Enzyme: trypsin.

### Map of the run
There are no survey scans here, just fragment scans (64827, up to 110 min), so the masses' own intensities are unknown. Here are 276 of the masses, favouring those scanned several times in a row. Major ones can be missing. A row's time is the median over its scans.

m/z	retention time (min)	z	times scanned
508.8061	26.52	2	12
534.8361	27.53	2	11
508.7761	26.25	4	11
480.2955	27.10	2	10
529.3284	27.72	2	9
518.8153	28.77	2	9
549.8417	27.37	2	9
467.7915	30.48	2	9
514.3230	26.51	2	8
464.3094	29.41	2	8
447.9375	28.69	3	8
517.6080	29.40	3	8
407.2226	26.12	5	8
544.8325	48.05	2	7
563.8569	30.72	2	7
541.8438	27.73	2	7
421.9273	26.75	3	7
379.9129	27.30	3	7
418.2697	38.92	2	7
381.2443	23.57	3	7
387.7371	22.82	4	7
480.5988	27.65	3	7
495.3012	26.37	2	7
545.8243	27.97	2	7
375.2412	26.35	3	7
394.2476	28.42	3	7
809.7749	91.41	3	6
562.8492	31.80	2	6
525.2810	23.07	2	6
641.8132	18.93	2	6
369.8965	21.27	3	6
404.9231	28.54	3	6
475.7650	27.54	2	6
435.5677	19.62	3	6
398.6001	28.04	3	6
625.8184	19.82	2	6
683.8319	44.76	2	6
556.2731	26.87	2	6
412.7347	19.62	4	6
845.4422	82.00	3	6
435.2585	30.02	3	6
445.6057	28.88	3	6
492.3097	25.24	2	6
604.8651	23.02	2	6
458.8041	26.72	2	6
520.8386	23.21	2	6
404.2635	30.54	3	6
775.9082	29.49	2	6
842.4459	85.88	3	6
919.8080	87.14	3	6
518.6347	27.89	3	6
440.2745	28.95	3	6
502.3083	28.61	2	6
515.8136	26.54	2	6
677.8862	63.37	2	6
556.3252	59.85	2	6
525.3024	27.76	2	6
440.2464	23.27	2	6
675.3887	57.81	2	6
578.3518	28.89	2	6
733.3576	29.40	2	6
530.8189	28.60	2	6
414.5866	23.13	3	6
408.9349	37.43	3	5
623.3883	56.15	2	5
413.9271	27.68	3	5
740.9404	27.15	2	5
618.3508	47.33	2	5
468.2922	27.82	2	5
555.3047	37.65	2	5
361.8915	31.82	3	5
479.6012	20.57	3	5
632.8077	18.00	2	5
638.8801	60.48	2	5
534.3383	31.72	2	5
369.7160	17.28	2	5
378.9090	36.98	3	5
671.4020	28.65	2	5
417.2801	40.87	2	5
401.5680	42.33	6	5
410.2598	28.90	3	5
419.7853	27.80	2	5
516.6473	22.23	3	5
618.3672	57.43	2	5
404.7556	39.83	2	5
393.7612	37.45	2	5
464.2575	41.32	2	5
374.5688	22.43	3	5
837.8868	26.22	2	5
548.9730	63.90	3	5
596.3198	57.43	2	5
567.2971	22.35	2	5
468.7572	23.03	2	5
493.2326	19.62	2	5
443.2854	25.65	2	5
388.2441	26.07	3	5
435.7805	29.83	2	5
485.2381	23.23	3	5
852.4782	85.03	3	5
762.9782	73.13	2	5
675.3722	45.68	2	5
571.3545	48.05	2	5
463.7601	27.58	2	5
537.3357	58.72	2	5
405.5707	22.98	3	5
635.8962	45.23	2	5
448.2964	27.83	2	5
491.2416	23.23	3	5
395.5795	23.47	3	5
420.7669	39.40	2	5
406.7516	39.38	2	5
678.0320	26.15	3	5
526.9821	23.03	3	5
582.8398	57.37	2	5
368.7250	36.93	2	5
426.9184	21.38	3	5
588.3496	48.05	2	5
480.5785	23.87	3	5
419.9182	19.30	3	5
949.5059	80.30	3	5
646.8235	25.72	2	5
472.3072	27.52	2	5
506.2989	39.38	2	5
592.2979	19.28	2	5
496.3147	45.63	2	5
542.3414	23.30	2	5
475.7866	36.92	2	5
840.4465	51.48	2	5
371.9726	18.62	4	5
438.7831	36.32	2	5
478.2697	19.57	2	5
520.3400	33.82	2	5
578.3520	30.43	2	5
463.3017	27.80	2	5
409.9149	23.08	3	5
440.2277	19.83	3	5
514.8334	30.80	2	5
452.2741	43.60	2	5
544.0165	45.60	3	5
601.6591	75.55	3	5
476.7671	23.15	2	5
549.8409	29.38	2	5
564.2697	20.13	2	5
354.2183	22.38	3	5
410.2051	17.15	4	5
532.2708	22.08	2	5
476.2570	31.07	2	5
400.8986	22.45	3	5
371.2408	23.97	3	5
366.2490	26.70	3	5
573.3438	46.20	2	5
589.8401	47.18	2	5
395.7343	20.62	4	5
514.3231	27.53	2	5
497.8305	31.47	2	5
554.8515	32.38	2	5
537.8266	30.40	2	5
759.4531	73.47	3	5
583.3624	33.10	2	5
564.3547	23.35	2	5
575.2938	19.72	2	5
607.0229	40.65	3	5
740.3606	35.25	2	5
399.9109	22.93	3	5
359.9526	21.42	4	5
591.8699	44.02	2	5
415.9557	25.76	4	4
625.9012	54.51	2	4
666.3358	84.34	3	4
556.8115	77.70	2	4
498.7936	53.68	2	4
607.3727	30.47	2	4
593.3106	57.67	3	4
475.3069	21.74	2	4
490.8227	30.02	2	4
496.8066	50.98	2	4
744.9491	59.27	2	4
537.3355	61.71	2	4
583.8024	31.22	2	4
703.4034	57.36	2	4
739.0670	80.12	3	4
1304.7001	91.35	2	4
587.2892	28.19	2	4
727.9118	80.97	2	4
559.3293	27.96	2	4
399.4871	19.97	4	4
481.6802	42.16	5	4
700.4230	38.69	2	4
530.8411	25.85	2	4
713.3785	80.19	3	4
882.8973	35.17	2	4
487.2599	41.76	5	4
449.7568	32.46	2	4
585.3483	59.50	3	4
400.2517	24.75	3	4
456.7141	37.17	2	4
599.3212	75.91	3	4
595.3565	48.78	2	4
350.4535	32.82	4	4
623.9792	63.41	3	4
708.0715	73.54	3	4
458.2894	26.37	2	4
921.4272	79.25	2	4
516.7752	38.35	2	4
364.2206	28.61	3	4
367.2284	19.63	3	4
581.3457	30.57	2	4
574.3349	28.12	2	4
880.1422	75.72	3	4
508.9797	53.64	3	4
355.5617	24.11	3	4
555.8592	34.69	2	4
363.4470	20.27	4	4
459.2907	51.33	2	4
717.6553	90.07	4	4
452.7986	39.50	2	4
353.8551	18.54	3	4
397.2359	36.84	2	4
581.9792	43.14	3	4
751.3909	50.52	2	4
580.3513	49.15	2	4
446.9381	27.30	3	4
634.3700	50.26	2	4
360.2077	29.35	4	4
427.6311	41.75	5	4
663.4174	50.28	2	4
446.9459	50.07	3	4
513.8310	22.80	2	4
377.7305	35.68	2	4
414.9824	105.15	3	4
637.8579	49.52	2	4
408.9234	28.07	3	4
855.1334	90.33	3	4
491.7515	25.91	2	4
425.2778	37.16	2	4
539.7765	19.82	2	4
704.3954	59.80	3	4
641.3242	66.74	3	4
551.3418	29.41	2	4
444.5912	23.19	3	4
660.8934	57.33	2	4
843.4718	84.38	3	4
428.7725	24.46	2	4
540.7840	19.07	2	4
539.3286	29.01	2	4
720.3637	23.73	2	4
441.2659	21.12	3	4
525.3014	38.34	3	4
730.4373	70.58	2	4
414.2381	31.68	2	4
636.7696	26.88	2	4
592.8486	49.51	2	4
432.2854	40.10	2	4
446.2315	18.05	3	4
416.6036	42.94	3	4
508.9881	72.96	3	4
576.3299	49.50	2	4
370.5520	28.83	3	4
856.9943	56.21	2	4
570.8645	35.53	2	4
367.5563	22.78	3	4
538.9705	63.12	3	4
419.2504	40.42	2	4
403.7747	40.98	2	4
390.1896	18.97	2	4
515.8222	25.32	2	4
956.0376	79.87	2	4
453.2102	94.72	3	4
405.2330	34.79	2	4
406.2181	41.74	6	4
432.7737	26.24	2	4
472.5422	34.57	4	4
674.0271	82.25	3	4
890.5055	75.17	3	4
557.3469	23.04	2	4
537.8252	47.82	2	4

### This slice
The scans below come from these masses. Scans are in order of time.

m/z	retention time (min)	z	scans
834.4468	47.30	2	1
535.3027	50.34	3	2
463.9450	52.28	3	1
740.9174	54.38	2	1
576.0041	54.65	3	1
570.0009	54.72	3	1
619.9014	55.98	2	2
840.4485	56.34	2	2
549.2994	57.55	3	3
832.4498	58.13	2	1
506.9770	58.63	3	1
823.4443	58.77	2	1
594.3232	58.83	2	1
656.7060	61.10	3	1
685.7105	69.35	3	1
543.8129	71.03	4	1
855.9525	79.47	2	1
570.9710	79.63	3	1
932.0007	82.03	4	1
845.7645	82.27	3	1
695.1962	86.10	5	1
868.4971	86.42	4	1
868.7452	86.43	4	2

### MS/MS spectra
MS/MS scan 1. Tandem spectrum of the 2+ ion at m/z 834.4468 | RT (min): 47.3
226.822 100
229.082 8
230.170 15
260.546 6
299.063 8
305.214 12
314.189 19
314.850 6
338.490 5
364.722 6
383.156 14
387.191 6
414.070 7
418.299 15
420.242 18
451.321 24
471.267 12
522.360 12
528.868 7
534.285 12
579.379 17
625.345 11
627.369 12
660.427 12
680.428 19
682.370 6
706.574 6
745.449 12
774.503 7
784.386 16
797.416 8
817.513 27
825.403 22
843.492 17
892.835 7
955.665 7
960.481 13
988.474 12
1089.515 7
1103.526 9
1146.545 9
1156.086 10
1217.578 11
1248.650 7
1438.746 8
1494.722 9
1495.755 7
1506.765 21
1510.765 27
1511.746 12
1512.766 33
Labelled peaks: 451.32 -> y1; 825.40 -> b4; 680.43 -> y4; 420.24 -> b1; 579.38 -> y3; 843.49 -> y5; 960.48 -> a5; 305.21 -> cleaved tag; 522.36 -> y2; 534.29 -> b2; 988.47 -> b5; 1217.58 -> b8; 1146.55 -> b7; 797.42 -> a4; 1089.52 -> b6; 1248.65 -> y8
Proposed sequence: (tmtpro)-DNTW(kyn)YTGAK(tmtpro)
How sure: good, 90%

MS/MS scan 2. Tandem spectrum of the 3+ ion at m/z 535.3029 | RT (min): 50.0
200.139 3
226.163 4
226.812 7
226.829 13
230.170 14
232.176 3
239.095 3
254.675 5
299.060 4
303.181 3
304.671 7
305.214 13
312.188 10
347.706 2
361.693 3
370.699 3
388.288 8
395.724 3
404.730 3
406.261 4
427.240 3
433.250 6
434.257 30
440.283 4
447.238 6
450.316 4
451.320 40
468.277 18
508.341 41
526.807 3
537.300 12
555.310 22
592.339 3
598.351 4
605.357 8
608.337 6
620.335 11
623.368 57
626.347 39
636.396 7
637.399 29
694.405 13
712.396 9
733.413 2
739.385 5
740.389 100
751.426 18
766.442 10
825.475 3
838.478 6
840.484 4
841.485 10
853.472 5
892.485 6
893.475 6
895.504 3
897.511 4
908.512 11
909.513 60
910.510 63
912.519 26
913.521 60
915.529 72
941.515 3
Labelled peaks: 740.39 -> b4; 623.37 -> y3; 508.34 -> y2; 451.32 -> y1; 626.35 -> b3; 555.31 -> b2; 751.43 -> y5; 468.28 -> b1; 305.21 -> cleaved tag; 694.41 -> y4; 537.30 -> b2-H2O; 312.19 -> y3++; 712.40 -> a4; 605.36 -> y3-H2O; 892.49 -> b6-H2O; 893.48 -> b6-NH3; 608.34 -> b3-H2O; 254.68 -> y2++; 853.47 -> b5; 598.35 -> a3; 440.28 -> a1; 226.16 -> y1++; 825.48 -> a5; 347.71 -> y4++
Proposed sequence: (tmtpro)-YSANLGAN(deam)GK(tmtpro)
How sure: firm, 99%

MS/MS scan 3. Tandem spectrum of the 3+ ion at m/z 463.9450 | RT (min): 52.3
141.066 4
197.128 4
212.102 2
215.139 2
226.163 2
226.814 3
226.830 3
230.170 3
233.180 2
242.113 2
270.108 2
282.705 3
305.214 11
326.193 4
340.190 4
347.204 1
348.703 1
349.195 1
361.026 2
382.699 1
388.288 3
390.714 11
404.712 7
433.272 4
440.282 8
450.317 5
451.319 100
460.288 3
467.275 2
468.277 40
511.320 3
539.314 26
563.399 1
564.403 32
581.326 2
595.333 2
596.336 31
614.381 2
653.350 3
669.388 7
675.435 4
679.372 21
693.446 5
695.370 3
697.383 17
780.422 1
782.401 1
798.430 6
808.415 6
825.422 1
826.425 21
Labelled peaks: 451.32 -> y1; 468.28 -> b1; 564.40 -> y2; 596.34 -> b3; 539.31 -> b2; 826.43 -> b5; 679.37 -> b4-H2O; 697.38 -> b4; 305.21 -> cleaved tag; 440.28 -> a1; 669.39 -> a4; 798.43 -> a5; 808.42 -> b5-H2O; 693.45 -> y3; 675.44 -> y3-H2O; 282.71 -> y2++; 511.32 -> a2; 226.16 -> y1++
Proposed sequence: (tmtpro)-YAGTELK(tmtpro)
How sure: firm, 99%

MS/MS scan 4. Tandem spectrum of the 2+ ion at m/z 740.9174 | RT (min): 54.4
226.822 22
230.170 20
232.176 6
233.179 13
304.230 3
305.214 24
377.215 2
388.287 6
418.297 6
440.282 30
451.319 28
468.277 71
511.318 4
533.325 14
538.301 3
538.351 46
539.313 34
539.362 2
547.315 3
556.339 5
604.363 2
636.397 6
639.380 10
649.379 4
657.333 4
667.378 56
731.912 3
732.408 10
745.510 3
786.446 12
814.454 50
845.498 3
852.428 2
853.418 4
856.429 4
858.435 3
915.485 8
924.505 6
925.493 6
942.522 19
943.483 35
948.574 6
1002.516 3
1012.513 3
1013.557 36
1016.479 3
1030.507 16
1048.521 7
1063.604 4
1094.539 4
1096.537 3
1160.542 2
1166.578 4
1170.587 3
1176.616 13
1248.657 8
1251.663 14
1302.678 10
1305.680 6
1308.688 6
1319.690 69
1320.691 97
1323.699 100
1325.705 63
Labelled peaks: 468.28 -> b1; 667.38 -> b3; 538.35 -> y2; 1013.56 -> y6; 943.48 -> b5; 539.31 -> b2; 440.28 -> a1; 451.32 -> y1; 305.21 -> cleaved tag; 942.52 -> y5; 1030.51 -> b6; 732.41 -> p-NH3++; 639.38 -> a3; 915.49 -> a5; 925.49 -> y5-NH3; 924.51 -> y5-H2O; 649.38 -> y3-H2O; 511.32 -> a2; 731.91 -> p-H2O++; 1012.51 -> b6-H2O; 1002.52 -> a6
Proposed sequence: (tmtpro)-YAQFESK(tmtpro)
How sure: firm, 99%

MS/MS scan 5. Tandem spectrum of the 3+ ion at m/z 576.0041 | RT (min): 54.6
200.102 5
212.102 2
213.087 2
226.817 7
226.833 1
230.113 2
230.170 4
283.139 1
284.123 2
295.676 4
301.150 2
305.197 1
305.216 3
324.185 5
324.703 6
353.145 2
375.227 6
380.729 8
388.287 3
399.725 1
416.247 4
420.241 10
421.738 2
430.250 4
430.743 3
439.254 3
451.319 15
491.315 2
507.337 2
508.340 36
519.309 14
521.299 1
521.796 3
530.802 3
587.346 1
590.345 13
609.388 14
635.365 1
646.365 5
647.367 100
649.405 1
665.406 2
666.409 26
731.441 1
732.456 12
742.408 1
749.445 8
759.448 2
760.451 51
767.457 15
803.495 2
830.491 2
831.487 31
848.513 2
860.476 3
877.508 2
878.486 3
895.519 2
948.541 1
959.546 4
Labelled peaks: 647.37 -> b4; 760.45 -> b5; 508.34 -> y2; 831.49 -> b6; 666.41 -> y4; 767.46 -> y5; 451.32 -> y1; 519.31 -> b2; 609.39 -> y3; 590.35 -> b3; 732.46 -> a5; 420.24 -> b1; 749.45 -> y5-H2O; 375.23 -> y5-H2O++; 324.70 -> y4-H2O++; 200.10 -> int AQ; 959.55 -> b7; 305.22 -> cleaved tag; 439.25 -> y6-H2O++; 878.49 -> y6-NH3; 212.10 -> int QT-H2O; 877.51 -> y6-H2O; 491.32 -> a2; 803.50 -> a6; 230.11 -> int QT; 895.52 -> y6; 301.15 -> int AQT; 305.20 -> y3++; 948.54 -> y7-H2O; 283.14 -> int AQT-H2O
Proposed sequence: (tmtpro)-DVAGLAQTGTGK(tmtpro)
How sure: firm, 99%

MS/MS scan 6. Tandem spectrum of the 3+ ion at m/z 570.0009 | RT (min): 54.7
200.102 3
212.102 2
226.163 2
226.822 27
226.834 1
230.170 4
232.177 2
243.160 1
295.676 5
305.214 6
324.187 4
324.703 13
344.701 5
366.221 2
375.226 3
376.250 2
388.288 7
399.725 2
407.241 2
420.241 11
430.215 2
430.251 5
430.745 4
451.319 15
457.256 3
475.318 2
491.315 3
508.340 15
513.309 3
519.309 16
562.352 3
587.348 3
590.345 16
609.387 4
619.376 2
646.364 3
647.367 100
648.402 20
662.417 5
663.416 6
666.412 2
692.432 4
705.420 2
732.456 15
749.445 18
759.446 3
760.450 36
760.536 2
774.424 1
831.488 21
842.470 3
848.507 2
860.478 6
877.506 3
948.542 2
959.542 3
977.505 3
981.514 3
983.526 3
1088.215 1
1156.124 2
Labelled peaks: nothing assigned
Proposed sequence: unidentified

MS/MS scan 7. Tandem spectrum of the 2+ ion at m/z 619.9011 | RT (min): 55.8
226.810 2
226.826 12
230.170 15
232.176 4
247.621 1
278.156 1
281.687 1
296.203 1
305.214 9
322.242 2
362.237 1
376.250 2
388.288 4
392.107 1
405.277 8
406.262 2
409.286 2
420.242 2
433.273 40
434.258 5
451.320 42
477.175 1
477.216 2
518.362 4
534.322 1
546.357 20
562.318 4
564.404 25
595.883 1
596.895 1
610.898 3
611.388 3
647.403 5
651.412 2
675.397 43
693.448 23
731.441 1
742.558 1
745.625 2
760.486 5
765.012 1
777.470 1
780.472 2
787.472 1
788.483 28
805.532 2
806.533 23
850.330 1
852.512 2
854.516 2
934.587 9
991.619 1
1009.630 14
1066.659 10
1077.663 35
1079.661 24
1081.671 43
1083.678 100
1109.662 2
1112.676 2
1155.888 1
Labelled peaks: nothing assigned
Proposed sequence: none found

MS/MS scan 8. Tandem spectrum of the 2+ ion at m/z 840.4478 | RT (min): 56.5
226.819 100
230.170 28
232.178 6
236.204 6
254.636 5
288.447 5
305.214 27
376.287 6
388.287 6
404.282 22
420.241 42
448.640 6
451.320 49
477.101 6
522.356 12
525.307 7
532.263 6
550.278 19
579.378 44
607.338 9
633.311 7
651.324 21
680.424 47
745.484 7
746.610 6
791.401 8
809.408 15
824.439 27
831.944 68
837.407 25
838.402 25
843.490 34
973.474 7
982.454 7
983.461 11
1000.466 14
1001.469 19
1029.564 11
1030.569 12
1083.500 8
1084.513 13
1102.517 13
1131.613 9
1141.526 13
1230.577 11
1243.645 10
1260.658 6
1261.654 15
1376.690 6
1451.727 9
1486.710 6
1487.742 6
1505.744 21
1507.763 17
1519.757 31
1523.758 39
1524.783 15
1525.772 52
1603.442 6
Labelled peaks: nothing assigned
Proposed sequence: not identified

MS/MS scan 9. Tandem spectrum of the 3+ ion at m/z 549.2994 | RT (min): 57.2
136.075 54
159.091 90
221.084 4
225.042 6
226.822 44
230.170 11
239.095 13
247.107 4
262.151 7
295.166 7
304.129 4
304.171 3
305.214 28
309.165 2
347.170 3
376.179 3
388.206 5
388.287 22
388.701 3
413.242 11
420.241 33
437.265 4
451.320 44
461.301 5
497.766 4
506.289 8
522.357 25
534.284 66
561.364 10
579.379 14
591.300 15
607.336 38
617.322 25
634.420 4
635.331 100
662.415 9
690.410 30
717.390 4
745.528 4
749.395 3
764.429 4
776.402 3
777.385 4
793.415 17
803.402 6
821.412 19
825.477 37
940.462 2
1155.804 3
Against scan 1, the neutral mass is about 22.00 Da lighter. The peaks in common include scan 1's b1, b2, y1, y2 and y3.
Labelled peaks: 635.33 -> b3; 159.09 -> Imm-W; 534.28 -> b2; 136.08 -> Imm-Y; 451.32 -> y1; 607.34 -> a3; 825.48 -> y5; 420.24 -> b1; 305.21 -> cleaved tag; 522.36 -> y2; 617.32 -> b3-H2O; 821.41 -> b4; 793.42 -> a4; 579.38 -> y3; 413.24 -> y5++; 561.36 -> y3-H2O; 662.42 -> y4; 803.40 -> b4-H2O; 247.11 -> int YT(-h2o); 497.77 -> y6-NH3++; 304.13 -> int YT(-h2o)G
Proposed sequence: (tmtpro)-DNTWYT(-h2o)GAK(tmtpro)
How sure: good, 90%

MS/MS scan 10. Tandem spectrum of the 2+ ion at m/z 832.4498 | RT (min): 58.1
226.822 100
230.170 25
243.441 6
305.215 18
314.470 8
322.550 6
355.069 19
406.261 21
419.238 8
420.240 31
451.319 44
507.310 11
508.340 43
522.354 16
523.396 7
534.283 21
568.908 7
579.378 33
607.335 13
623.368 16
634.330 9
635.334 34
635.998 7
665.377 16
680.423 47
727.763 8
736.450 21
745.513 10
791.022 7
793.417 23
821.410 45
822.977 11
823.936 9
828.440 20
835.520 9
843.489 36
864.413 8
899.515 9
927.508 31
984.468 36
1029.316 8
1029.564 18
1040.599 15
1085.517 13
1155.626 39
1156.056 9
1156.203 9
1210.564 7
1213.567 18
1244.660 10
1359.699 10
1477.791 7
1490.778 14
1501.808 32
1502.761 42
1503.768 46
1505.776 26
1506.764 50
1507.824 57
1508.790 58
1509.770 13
Relative to scan 1, the neutral mass is about 3.99 Da lighter. Shared peaks include scan 1's b1, b2, y1, y2, y3, y4 and y5. Shifted by that mass: scan 1's b4 to 821.41, b5 to 984.47, b6 to 1085.52, b8 to 1213.57, y8 to 1244.66.
Labelled peaks: 680.42 -> y4; 821.41 -> b4; 451.32 -> y1; 843.49 -> y5; 984.47 -> b5; 635.33 -> b3; 579.38 -> y3; 420.24 -> b1; 793.42 -> a4; 534.28 -> b2; 305.22 -> cleaved tag; 1029.56 -> y6; 1213.57 -> b8; 522.35 -> y2; 1085.52 -> b6; 607.34 -> a3; 1244.66 -> y8; 823.94 -> p-NH3++
Proposed sequence: (tmtpro)-DNTWYTGAK(tmtpro)
How sure: firm, 99%

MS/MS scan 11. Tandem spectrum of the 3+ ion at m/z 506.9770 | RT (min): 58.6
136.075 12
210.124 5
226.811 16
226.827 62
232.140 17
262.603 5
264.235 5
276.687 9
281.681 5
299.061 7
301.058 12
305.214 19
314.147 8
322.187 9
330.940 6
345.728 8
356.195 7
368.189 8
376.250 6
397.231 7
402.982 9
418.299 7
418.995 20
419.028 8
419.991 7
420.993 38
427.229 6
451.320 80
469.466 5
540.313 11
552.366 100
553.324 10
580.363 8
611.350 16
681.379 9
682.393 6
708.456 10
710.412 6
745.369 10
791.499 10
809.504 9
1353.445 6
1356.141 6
Labelled peaks: 552.37 -> y2; 451.32 -> y1; 305.21 -> cleaved tag; 611.35 -> b6; 540.31 -> b5; 791.50 -> y5-H2O; 708.46 -> y4; 276.69 -> y2++; 809.50 -> y5; 345.73 -> y4-H2O++; 314.15 -> int QNA; 356.20 -> int IQN; 710.41 -> b7; 427.23 -> int IQNA
Proposed sequence: ALIQNAVTGVTK(tmtpro)
How sure: firm, 99%

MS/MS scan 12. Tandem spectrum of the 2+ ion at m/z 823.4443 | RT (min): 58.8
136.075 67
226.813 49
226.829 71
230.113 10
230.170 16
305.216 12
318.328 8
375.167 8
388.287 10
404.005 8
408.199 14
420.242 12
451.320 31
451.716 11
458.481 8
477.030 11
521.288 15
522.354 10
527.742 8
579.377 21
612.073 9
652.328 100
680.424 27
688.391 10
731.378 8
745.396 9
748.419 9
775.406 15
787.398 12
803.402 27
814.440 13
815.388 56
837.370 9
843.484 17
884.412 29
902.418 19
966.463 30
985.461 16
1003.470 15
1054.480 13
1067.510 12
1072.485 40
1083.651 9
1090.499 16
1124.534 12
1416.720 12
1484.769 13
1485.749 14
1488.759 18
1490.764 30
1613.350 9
Same neutral mass as scan 9, in a different charge state, but 2 min later. A modification may sit on another residue here, which would move the fragments between the two sites. Recurring here: scan 9's b1, y1, y2 and y3.
Labelled peaks: 136.08 -> Imm-Y; 451.32 -> y1; 966.46 -> b5; 680.42 -> y4; 803.40 -> b4; 579.38 -> y3; 843.48 -> y5; 775.41 -> a4; 814.44 -> p-H2O++; 420.24 -> b1; 305.22 -> cleaved tag; 1124.53 -> b7; 1067.51 -> b6; 230.11 -> int TGA; 522.35 -> y2
Proposed sequence: (tmtpro)-DNT(-h2o)WYTGAK(tmtpro)
How sure: good, 85%
Next best: anything else, speculative, 15%

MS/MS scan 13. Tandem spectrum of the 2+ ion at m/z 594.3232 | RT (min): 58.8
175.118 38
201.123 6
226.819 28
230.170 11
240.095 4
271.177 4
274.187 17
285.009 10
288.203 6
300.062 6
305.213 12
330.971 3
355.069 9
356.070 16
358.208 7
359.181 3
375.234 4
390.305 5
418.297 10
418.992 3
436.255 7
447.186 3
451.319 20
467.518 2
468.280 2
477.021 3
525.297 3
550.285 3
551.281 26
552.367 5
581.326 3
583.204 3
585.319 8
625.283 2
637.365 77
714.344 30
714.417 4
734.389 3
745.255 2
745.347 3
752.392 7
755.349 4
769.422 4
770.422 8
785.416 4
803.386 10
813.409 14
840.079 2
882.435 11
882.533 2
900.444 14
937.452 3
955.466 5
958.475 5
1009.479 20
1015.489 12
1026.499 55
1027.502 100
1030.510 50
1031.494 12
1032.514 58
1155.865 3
Labelled peaks: 637.37 -> y5; 175.12 -> y1; 714.34 -> b3; 551.28 -> b2; 813.41 -> b4; 900.44 -> b5; 305.21 -> cleaved tag; 882.44 -> b5-H2O; 585.32 -> p-H2O++; 752.39 -> y6; 358.21 -> y3-NH3; 436.26 -> b1; 288.20 -> y2; 271.18 -> y2-NH3; 375.23 -> y3; 785.42 -> a4
Proposed sequence: (tmtpro)-MDYVSIR
How sure: firm, 99%

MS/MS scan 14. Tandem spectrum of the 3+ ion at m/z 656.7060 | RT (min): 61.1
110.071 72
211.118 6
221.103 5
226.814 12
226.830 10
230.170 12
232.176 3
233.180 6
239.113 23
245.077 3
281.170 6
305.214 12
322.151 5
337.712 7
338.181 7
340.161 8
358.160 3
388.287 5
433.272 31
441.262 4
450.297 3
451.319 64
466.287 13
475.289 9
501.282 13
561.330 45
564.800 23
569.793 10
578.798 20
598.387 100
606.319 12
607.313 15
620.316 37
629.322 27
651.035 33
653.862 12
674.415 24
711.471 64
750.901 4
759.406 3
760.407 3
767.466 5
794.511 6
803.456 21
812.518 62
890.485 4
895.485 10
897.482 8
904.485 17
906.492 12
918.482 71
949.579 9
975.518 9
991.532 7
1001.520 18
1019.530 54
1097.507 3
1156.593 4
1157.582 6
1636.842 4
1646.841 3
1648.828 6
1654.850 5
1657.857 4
Labelled peaks: 598.39 -> y2; 110.07 -> Imm-H; 918.48 -> b5; 451.32 -> y1; 711.47 -> y3; 812.52 -> y4; 1019.53 -> b6; 561.33 -> b2; 620.32 -> b8-H2O++; 651.04 -> p-NH3+++; 433.27 -> b1; 629.32 -> b8++; 674.42 -> b3; 239.11 -> int TH; 803.46 -> b4; 578.80 -> b7++; 1001.52 -> b6-H2O; 466.29 -> y5-H2O++; 305.21 -> cleaved tag; 569.79 -> b7-H2O++; 949.58 -> y5; 475.29 -> y5++; 340.16 -> int THT; 991.53 -> a6; 794.51 -> y4-H2O; 211.12 -> int TH-CO; 322.15 -> int THT-H2O; 221.10 -> int TH-H2O; 890.49 -> a5; 1156.59 -> b7; 358.16 -> int LED; 245.08 -> int ED
Proposed sequence: (tmtpro)-QQLEDTHTLFK(tmtpro)
How sure: firm, 99%

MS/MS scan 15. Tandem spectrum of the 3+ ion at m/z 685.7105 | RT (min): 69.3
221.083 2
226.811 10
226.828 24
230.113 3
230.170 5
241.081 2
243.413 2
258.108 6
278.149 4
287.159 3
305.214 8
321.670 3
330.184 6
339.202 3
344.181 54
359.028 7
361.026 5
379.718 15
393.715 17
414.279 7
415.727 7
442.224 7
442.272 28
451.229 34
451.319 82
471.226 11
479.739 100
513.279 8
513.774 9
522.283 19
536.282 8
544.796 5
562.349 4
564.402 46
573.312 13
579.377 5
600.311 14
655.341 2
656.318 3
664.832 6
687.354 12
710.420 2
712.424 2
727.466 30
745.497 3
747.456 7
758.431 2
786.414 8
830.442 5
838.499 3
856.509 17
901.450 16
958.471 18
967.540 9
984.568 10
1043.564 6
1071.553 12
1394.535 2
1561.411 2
Labelled peaks: 479.74 -> b6++; 451.32 -> y1; 344.18 -> b3++; 564.40 -> y2; 451.23 -> b5++; 727.47 -> y3; 442.27 -> b1; 958.47 -> b6; 393.72 -> b4++; 856.51 -> y4; 901.45 -> b5; 600.31 -> b8++; 573.31 -> b2; 687.35 -> b3; 1071.55 -> b7; 471.23 -> b6-NH3++; 984.57 -> y5; 967.54 -> y5-NH3; 305.21 -> cleaved tag; 536.28 -> b7++; 414.28 -> a1; 442.22 -> b5-H2O++; 1043.56 -> a7; 258.11 -> int QE; 664.83 -> b9++; 838.50 -> y4-H2O; 656.32 -> b9-NH3++; 287.16 -> b2++; 230.11 -> int QE-CO
Proposed sequence: (tmtpro)-HMNVN(deam)GIQEYLK(tmtpro)
How sure: firm, 99%

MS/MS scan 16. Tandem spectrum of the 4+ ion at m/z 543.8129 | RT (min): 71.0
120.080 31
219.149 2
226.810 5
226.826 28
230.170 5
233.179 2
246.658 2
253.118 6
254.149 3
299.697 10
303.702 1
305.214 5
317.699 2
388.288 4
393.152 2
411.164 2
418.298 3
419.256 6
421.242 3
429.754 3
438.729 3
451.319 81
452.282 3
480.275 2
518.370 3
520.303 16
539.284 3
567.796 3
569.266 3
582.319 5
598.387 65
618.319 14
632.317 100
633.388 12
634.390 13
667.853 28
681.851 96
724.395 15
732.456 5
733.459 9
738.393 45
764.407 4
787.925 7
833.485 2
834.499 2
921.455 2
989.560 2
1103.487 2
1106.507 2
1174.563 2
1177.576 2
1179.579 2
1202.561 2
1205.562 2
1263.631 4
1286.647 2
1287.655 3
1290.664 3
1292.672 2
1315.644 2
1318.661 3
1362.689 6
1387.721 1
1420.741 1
Labelled peaks: 632.32 -> b8++; 681.85 -> b9++; 451.32 -> y1; 598.39 -> y2; 738.39 -> b10++; 120.08 -> Imm-F; 299.70 -> y2++; 787.93 -> b11++; 1362.69 -> b9; 305.21 -> cleaved tag; 1263.63 -> b8; 452.28 -> b1; 569.27 -> int PERGE; 539.28 -> b6++; 567.80 -> b7++; 921.46 -> b5
Proposed sequence: (tmtpro)-FNEPERGEVIVFK(tmtpro)
How sure: firm, 99%

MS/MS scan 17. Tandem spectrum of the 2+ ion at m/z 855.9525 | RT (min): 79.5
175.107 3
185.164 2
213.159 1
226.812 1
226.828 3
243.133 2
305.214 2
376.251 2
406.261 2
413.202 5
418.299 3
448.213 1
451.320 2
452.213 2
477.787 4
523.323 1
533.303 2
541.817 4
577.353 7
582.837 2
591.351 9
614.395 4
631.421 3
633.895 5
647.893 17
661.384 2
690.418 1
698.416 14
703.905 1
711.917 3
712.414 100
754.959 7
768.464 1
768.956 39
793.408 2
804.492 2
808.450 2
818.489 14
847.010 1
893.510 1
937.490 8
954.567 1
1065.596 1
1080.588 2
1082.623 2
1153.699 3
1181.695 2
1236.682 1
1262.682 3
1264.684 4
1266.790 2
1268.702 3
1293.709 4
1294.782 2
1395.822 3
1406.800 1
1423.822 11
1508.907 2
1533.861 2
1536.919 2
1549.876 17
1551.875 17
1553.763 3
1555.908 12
Labelled peaks: 305.21 -> cleaved tag; 376.25 -> b1; 893.51 -> b5; 448.21 -> y4; 523.32 -> b2
Proposed sequence: (tmtpro)-AFLQELQEASDR
How sure: good, 90%

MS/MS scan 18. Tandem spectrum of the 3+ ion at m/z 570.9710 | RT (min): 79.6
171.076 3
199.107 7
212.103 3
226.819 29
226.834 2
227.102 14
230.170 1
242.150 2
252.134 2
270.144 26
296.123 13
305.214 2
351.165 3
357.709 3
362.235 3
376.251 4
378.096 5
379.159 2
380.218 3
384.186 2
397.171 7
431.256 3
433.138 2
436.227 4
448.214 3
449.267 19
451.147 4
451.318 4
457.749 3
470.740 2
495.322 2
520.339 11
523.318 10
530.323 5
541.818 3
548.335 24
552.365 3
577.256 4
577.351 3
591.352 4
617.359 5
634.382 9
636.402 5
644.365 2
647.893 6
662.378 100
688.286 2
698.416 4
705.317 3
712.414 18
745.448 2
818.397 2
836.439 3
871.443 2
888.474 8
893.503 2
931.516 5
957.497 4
The same neutral mass as scan 17, at another charge and at about the same time. The peaks in common include that scan's b1, b2, b5 and y4.
Labelled peaks: 523.32 -> b2; 636.40 -> b3; 577.26 -> y5; 376.25 -> b1; 448.21 -> y4; 705.32 -> y6; 305.21 -> cleaved tag; 893.50 -> b5; 818.40 -> y7; 688.29 -> y6-NH3; 495.32 -> a2
Proposed sequence: (tmtpro)-AFLQELQEASDR
How sure: good, 90%

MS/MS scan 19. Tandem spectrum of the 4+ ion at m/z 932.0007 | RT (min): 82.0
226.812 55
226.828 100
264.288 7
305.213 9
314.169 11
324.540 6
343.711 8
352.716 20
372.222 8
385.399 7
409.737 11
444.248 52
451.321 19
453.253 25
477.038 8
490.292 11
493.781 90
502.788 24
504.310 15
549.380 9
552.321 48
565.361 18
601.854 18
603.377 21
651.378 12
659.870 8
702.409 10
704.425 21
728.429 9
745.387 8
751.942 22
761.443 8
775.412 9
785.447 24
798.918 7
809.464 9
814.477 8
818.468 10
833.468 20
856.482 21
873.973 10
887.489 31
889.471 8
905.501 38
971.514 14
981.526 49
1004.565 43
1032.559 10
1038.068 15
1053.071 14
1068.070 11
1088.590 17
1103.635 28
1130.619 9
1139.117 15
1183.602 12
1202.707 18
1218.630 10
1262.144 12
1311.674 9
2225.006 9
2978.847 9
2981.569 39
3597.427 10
Labelled peaks: 981.53 -> y12++; 1004.57 -> b8; 905.50 -> b7; 887.49 -> b7-H2O; 1103.64 -> b9; 785.45 -> y4; 751.94 -> y8++; 856.48 -> y5; 704.43 -> b4; 603.38 -> b3; 451.32 -> y1; 565.36 -> y2; 1202.71 -> b10; 1088.59 -> y14++; 1139.12 -> y15++; 1038.07 -> y13++; 971.51 -> y6; 1262.14 -> y17++; 490.29 -> b2; 314.17 -> int VVD; 702.41 -> y7++; 818.47 -> b6; 873.97 -> y10++; 809.46 -> y9++; 1311.67 -> y18++; 305.21 -> cleaved tag; 728.43 -> y3; 761.44 -> b5
Proposed sequence: (tmtpro)-GQLTGGSVVVDMTTITNEDVK(tmtpro)DAGYNK(tmtpro)
How sure: firm, 99%

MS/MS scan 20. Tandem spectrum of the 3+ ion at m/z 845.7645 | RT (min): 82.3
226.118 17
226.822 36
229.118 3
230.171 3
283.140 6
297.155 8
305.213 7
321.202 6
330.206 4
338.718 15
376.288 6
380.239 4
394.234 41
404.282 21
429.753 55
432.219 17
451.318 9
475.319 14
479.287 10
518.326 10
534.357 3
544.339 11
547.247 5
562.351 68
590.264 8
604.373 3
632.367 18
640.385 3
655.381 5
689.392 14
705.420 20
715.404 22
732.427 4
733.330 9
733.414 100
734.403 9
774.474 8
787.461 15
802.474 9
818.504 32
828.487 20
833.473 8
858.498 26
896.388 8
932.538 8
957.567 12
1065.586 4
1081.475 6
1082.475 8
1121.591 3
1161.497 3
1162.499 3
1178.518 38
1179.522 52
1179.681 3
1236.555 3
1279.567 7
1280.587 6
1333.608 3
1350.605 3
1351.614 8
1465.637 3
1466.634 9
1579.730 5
Labelled peaks: 562.35 -> b3; 1179.52 -> y9 iso1; 1178.52 -> y9; 858.50 -> b6; 432.22 -> y3; 787.46 -> b5; 475.32 -> b2; 957.57 -> b7; 544.34 -> b3-H2O; 733.33 -> y5; 297.16 -> int PQA; 896.39 -> y6; 1082.48 -> y8 iso1; 1279.57 -> y10; 305.21 -> cleaved tag; 283.14 -> int PGQ; 1081.48 -> y8; 547.25 -> y4; 1350.61 -> y11; 534.36 -> a3; 1465.64 -> y12; 1162.50 -> y9-NH3 iso1; 1161.50 -> y9-NH3
Proposed sequence: (tmtpro)-GLSPQAVLDATPGQYWDQER
How sure: firm, 99%

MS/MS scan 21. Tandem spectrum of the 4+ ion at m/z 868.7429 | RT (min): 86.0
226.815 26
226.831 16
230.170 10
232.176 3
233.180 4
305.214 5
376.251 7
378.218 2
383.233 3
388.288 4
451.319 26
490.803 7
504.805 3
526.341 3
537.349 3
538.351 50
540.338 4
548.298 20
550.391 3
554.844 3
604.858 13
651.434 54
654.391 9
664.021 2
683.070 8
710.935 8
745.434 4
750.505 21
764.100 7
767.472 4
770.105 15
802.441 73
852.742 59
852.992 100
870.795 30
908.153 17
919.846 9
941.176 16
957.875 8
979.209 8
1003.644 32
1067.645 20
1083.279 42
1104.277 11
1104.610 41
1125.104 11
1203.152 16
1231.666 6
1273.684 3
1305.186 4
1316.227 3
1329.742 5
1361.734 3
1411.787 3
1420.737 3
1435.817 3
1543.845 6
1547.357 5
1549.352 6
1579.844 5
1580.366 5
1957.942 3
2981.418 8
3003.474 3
Labelled peaks: 852.99 -> p-CH4SO++++ iso1; 802.44 -> b16+++; 852.74 -> p-CH4SO++++; 651.43 -> y3; 538.35 -> y2; 1003.64 -> y7-CH4SO; 451.32 -> y1; 750.51 -> y4; 548.30 -> b3; 1067.65 -> y7; 908.15 -> b19+++; 941.18 -> b20+++; 1203.15 -> b16++; 604.86 -> b6++; 654.39 -> b7++; 683.07 -> b13+++; 710.94 -> b8++; 490.80 -> b4++; 764.10 -> b15+++; 376.25 -> b1; 1231.67 -> b17++; 305.21 -> cleaved tag; 1305.19 -> b18++; 767.47 -> b9++; 540.34 -> b5++; 1361.73 -> b19++
Proposed sequence: (tmtpro)-AGDK(tmtpro)VEVLIDRIENEN(deam)GM(ox)IVLSK(tmtpro)
How sure: good, 90%
Next best: (tmtpro)-AGDK(tmtpro)VEVLIDRIEN(deam)ENGM(ox)IVLSK(tmtpro), speculative, 5%
The doubt is over which residue is modified.

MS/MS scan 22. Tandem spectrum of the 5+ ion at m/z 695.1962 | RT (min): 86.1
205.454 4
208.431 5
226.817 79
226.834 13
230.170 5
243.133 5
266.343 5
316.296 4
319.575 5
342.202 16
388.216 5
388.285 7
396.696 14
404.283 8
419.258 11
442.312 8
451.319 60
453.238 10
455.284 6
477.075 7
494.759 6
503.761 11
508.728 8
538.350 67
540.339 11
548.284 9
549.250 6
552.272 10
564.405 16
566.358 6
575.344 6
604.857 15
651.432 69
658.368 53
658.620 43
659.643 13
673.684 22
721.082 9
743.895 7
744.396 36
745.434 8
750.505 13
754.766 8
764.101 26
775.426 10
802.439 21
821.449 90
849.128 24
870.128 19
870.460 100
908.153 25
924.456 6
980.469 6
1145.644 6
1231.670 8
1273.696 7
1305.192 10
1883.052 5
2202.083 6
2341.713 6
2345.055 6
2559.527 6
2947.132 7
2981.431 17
The same neutral mass as scan 21, at another charge and at about the same time. Recurring here: scan 21's b16+++, b17++, b18++, b19+++, y1, y2, y3 and y4.
Labelled peaks: 870.46 -> b18+++; 821.45 -> b17+++; 651.43 -> y3; 538.35 -> y2; 451.32 -> y1; 764.10 -> b15+++; 908.15 -> b19+++; 802.44 -> b16+++; 342.20 -> int EVL; 604.86 -> b6++; 750.51 -> y4; 540.34 -> b5++; 1305.19 -> b18++; 721.08 -> b14+++; 1231.67 -> b17++; 455.28 -> int EVLI; 1145.64 -> b15++; 243.13 -> int IE
Proposed sequence: (tmtpro)-AGDK(tmtpro)VEVLIDRIENEN(deam)GM(ox)IVLSK(tmtpro)
How sure: good, 90%

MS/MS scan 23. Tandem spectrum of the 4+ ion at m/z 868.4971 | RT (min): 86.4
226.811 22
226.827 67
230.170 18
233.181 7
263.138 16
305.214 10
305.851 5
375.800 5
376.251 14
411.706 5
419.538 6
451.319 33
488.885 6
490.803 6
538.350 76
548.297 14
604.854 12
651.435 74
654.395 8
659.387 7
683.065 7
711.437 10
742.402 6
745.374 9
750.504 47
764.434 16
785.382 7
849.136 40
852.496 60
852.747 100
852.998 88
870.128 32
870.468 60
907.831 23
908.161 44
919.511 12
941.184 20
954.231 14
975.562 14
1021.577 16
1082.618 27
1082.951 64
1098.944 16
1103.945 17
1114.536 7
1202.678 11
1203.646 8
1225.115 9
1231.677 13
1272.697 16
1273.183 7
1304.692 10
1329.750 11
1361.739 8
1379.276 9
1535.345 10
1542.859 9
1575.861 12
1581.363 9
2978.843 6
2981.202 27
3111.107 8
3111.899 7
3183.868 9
Compared with scan 21, this peptide measures about 0.98 Da lighter. Shared peaks include scan 21's b4++, b6++, b7++, b13+++, y1, y2, y3 and y4. Moved by the same mass, divided by the ion's charge: that scan's b16++ to 1202.68, b18++ to 1304.69, b19+++ to 907.83.
Labelled peaks: 852.75 -> p-CH4SO++++ iso1; 853.00 -> p-CH4SO++++ iso2; 538.35 -> y2; 651.44 -> y3; 852.50 -> p-CH4SO++++; 870.47 -> b18+++ iso1; 750.50 -> y4; 908.16 -> b19+++ iso1; 451.32 -> y1; 870.13 -> b18+++; 1082.62 -> y16++; 907.83 -> b19+++; 548.30 -> b3; 376.25 -> b1; 604.85 -> b6++; 1202.68 -> b16++; 1304.69 -> b18++; 305.21 -> cleaved tag; 654.40 -> b7++; 683.07 -> b13+++; 490.80 -> b4++
Proposed sequence: (tmtpro)-AGDK(tmtpro)VEVLIDRIENENGM(ox)IVLSK(tmtpro)
How sure: firm, 99%

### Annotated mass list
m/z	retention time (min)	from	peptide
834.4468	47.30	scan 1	(tmtpro)-DNTW(kyn)YTGAK(tmtpro)
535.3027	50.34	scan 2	(tmtpro)-YSANLGAN(deam)GK(tmtpro)
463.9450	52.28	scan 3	(tmtpro)-YAGTELK(tmtpro)
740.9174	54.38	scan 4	(tmtpro)-YAQFESK(tmtpro)
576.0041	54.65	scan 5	(tmtpro)-DVAGLAQTGTGK(tmtpro)
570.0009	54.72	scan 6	not assigned
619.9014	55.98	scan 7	not assigned
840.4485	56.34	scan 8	not assigned
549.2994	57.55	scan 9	(tmtpro)-DNTWYT(-h2o)GAK(tmtpro)
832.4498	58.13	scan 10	(tmtpro)-DNTWYTGAK(tmtpro)
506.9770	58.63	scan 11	ALIQNAVTGVTK(tmtpro)
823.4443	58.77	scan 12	(tmtpro)-DNT(-h2o)WYTGAK(tmtpro)
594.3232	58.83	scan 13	(tmtpro)-MDYVSIR
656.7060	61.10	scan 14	(tmtpro)-QQLEDTHTLFK(tmtpro)
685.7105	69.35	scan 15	(tmtpro)-HMNVN(deam)GIQEYLK(tmtpro)
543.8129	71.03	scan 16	(tmtpro)-FNEPERGEVIVFK(tmtpro)
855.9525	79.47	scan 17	(tmtpro)-AFLQELQEASDR
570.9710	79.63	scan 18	(tmtpro)-AFLQELQEASDR
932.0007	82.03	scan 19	(tmtpro)-GQLTGGSVVVDMTTITNEDVK(tmtpro)DAGYNK(tmtpro)
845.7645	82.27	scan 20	(tmtpro)-GLSPQAVLDATPGQYWDQER
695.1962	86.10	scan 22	(tmtpro)-AGDK(tmtpro)VEVLIDRIENEN(deam)GM(ox)IVLSK(tmtpro)
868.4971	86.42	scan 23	(tmtpro)-AGDK(tmtpro)VEVLIDRIENENGM(ox)IVLSK(tmtpro)
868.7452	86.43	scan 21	(tmtpro)-AGDK(tmtpro)VEVLIDRIENEN(deam)GM(ox)IVLSK(tmtpro) (site uncertain)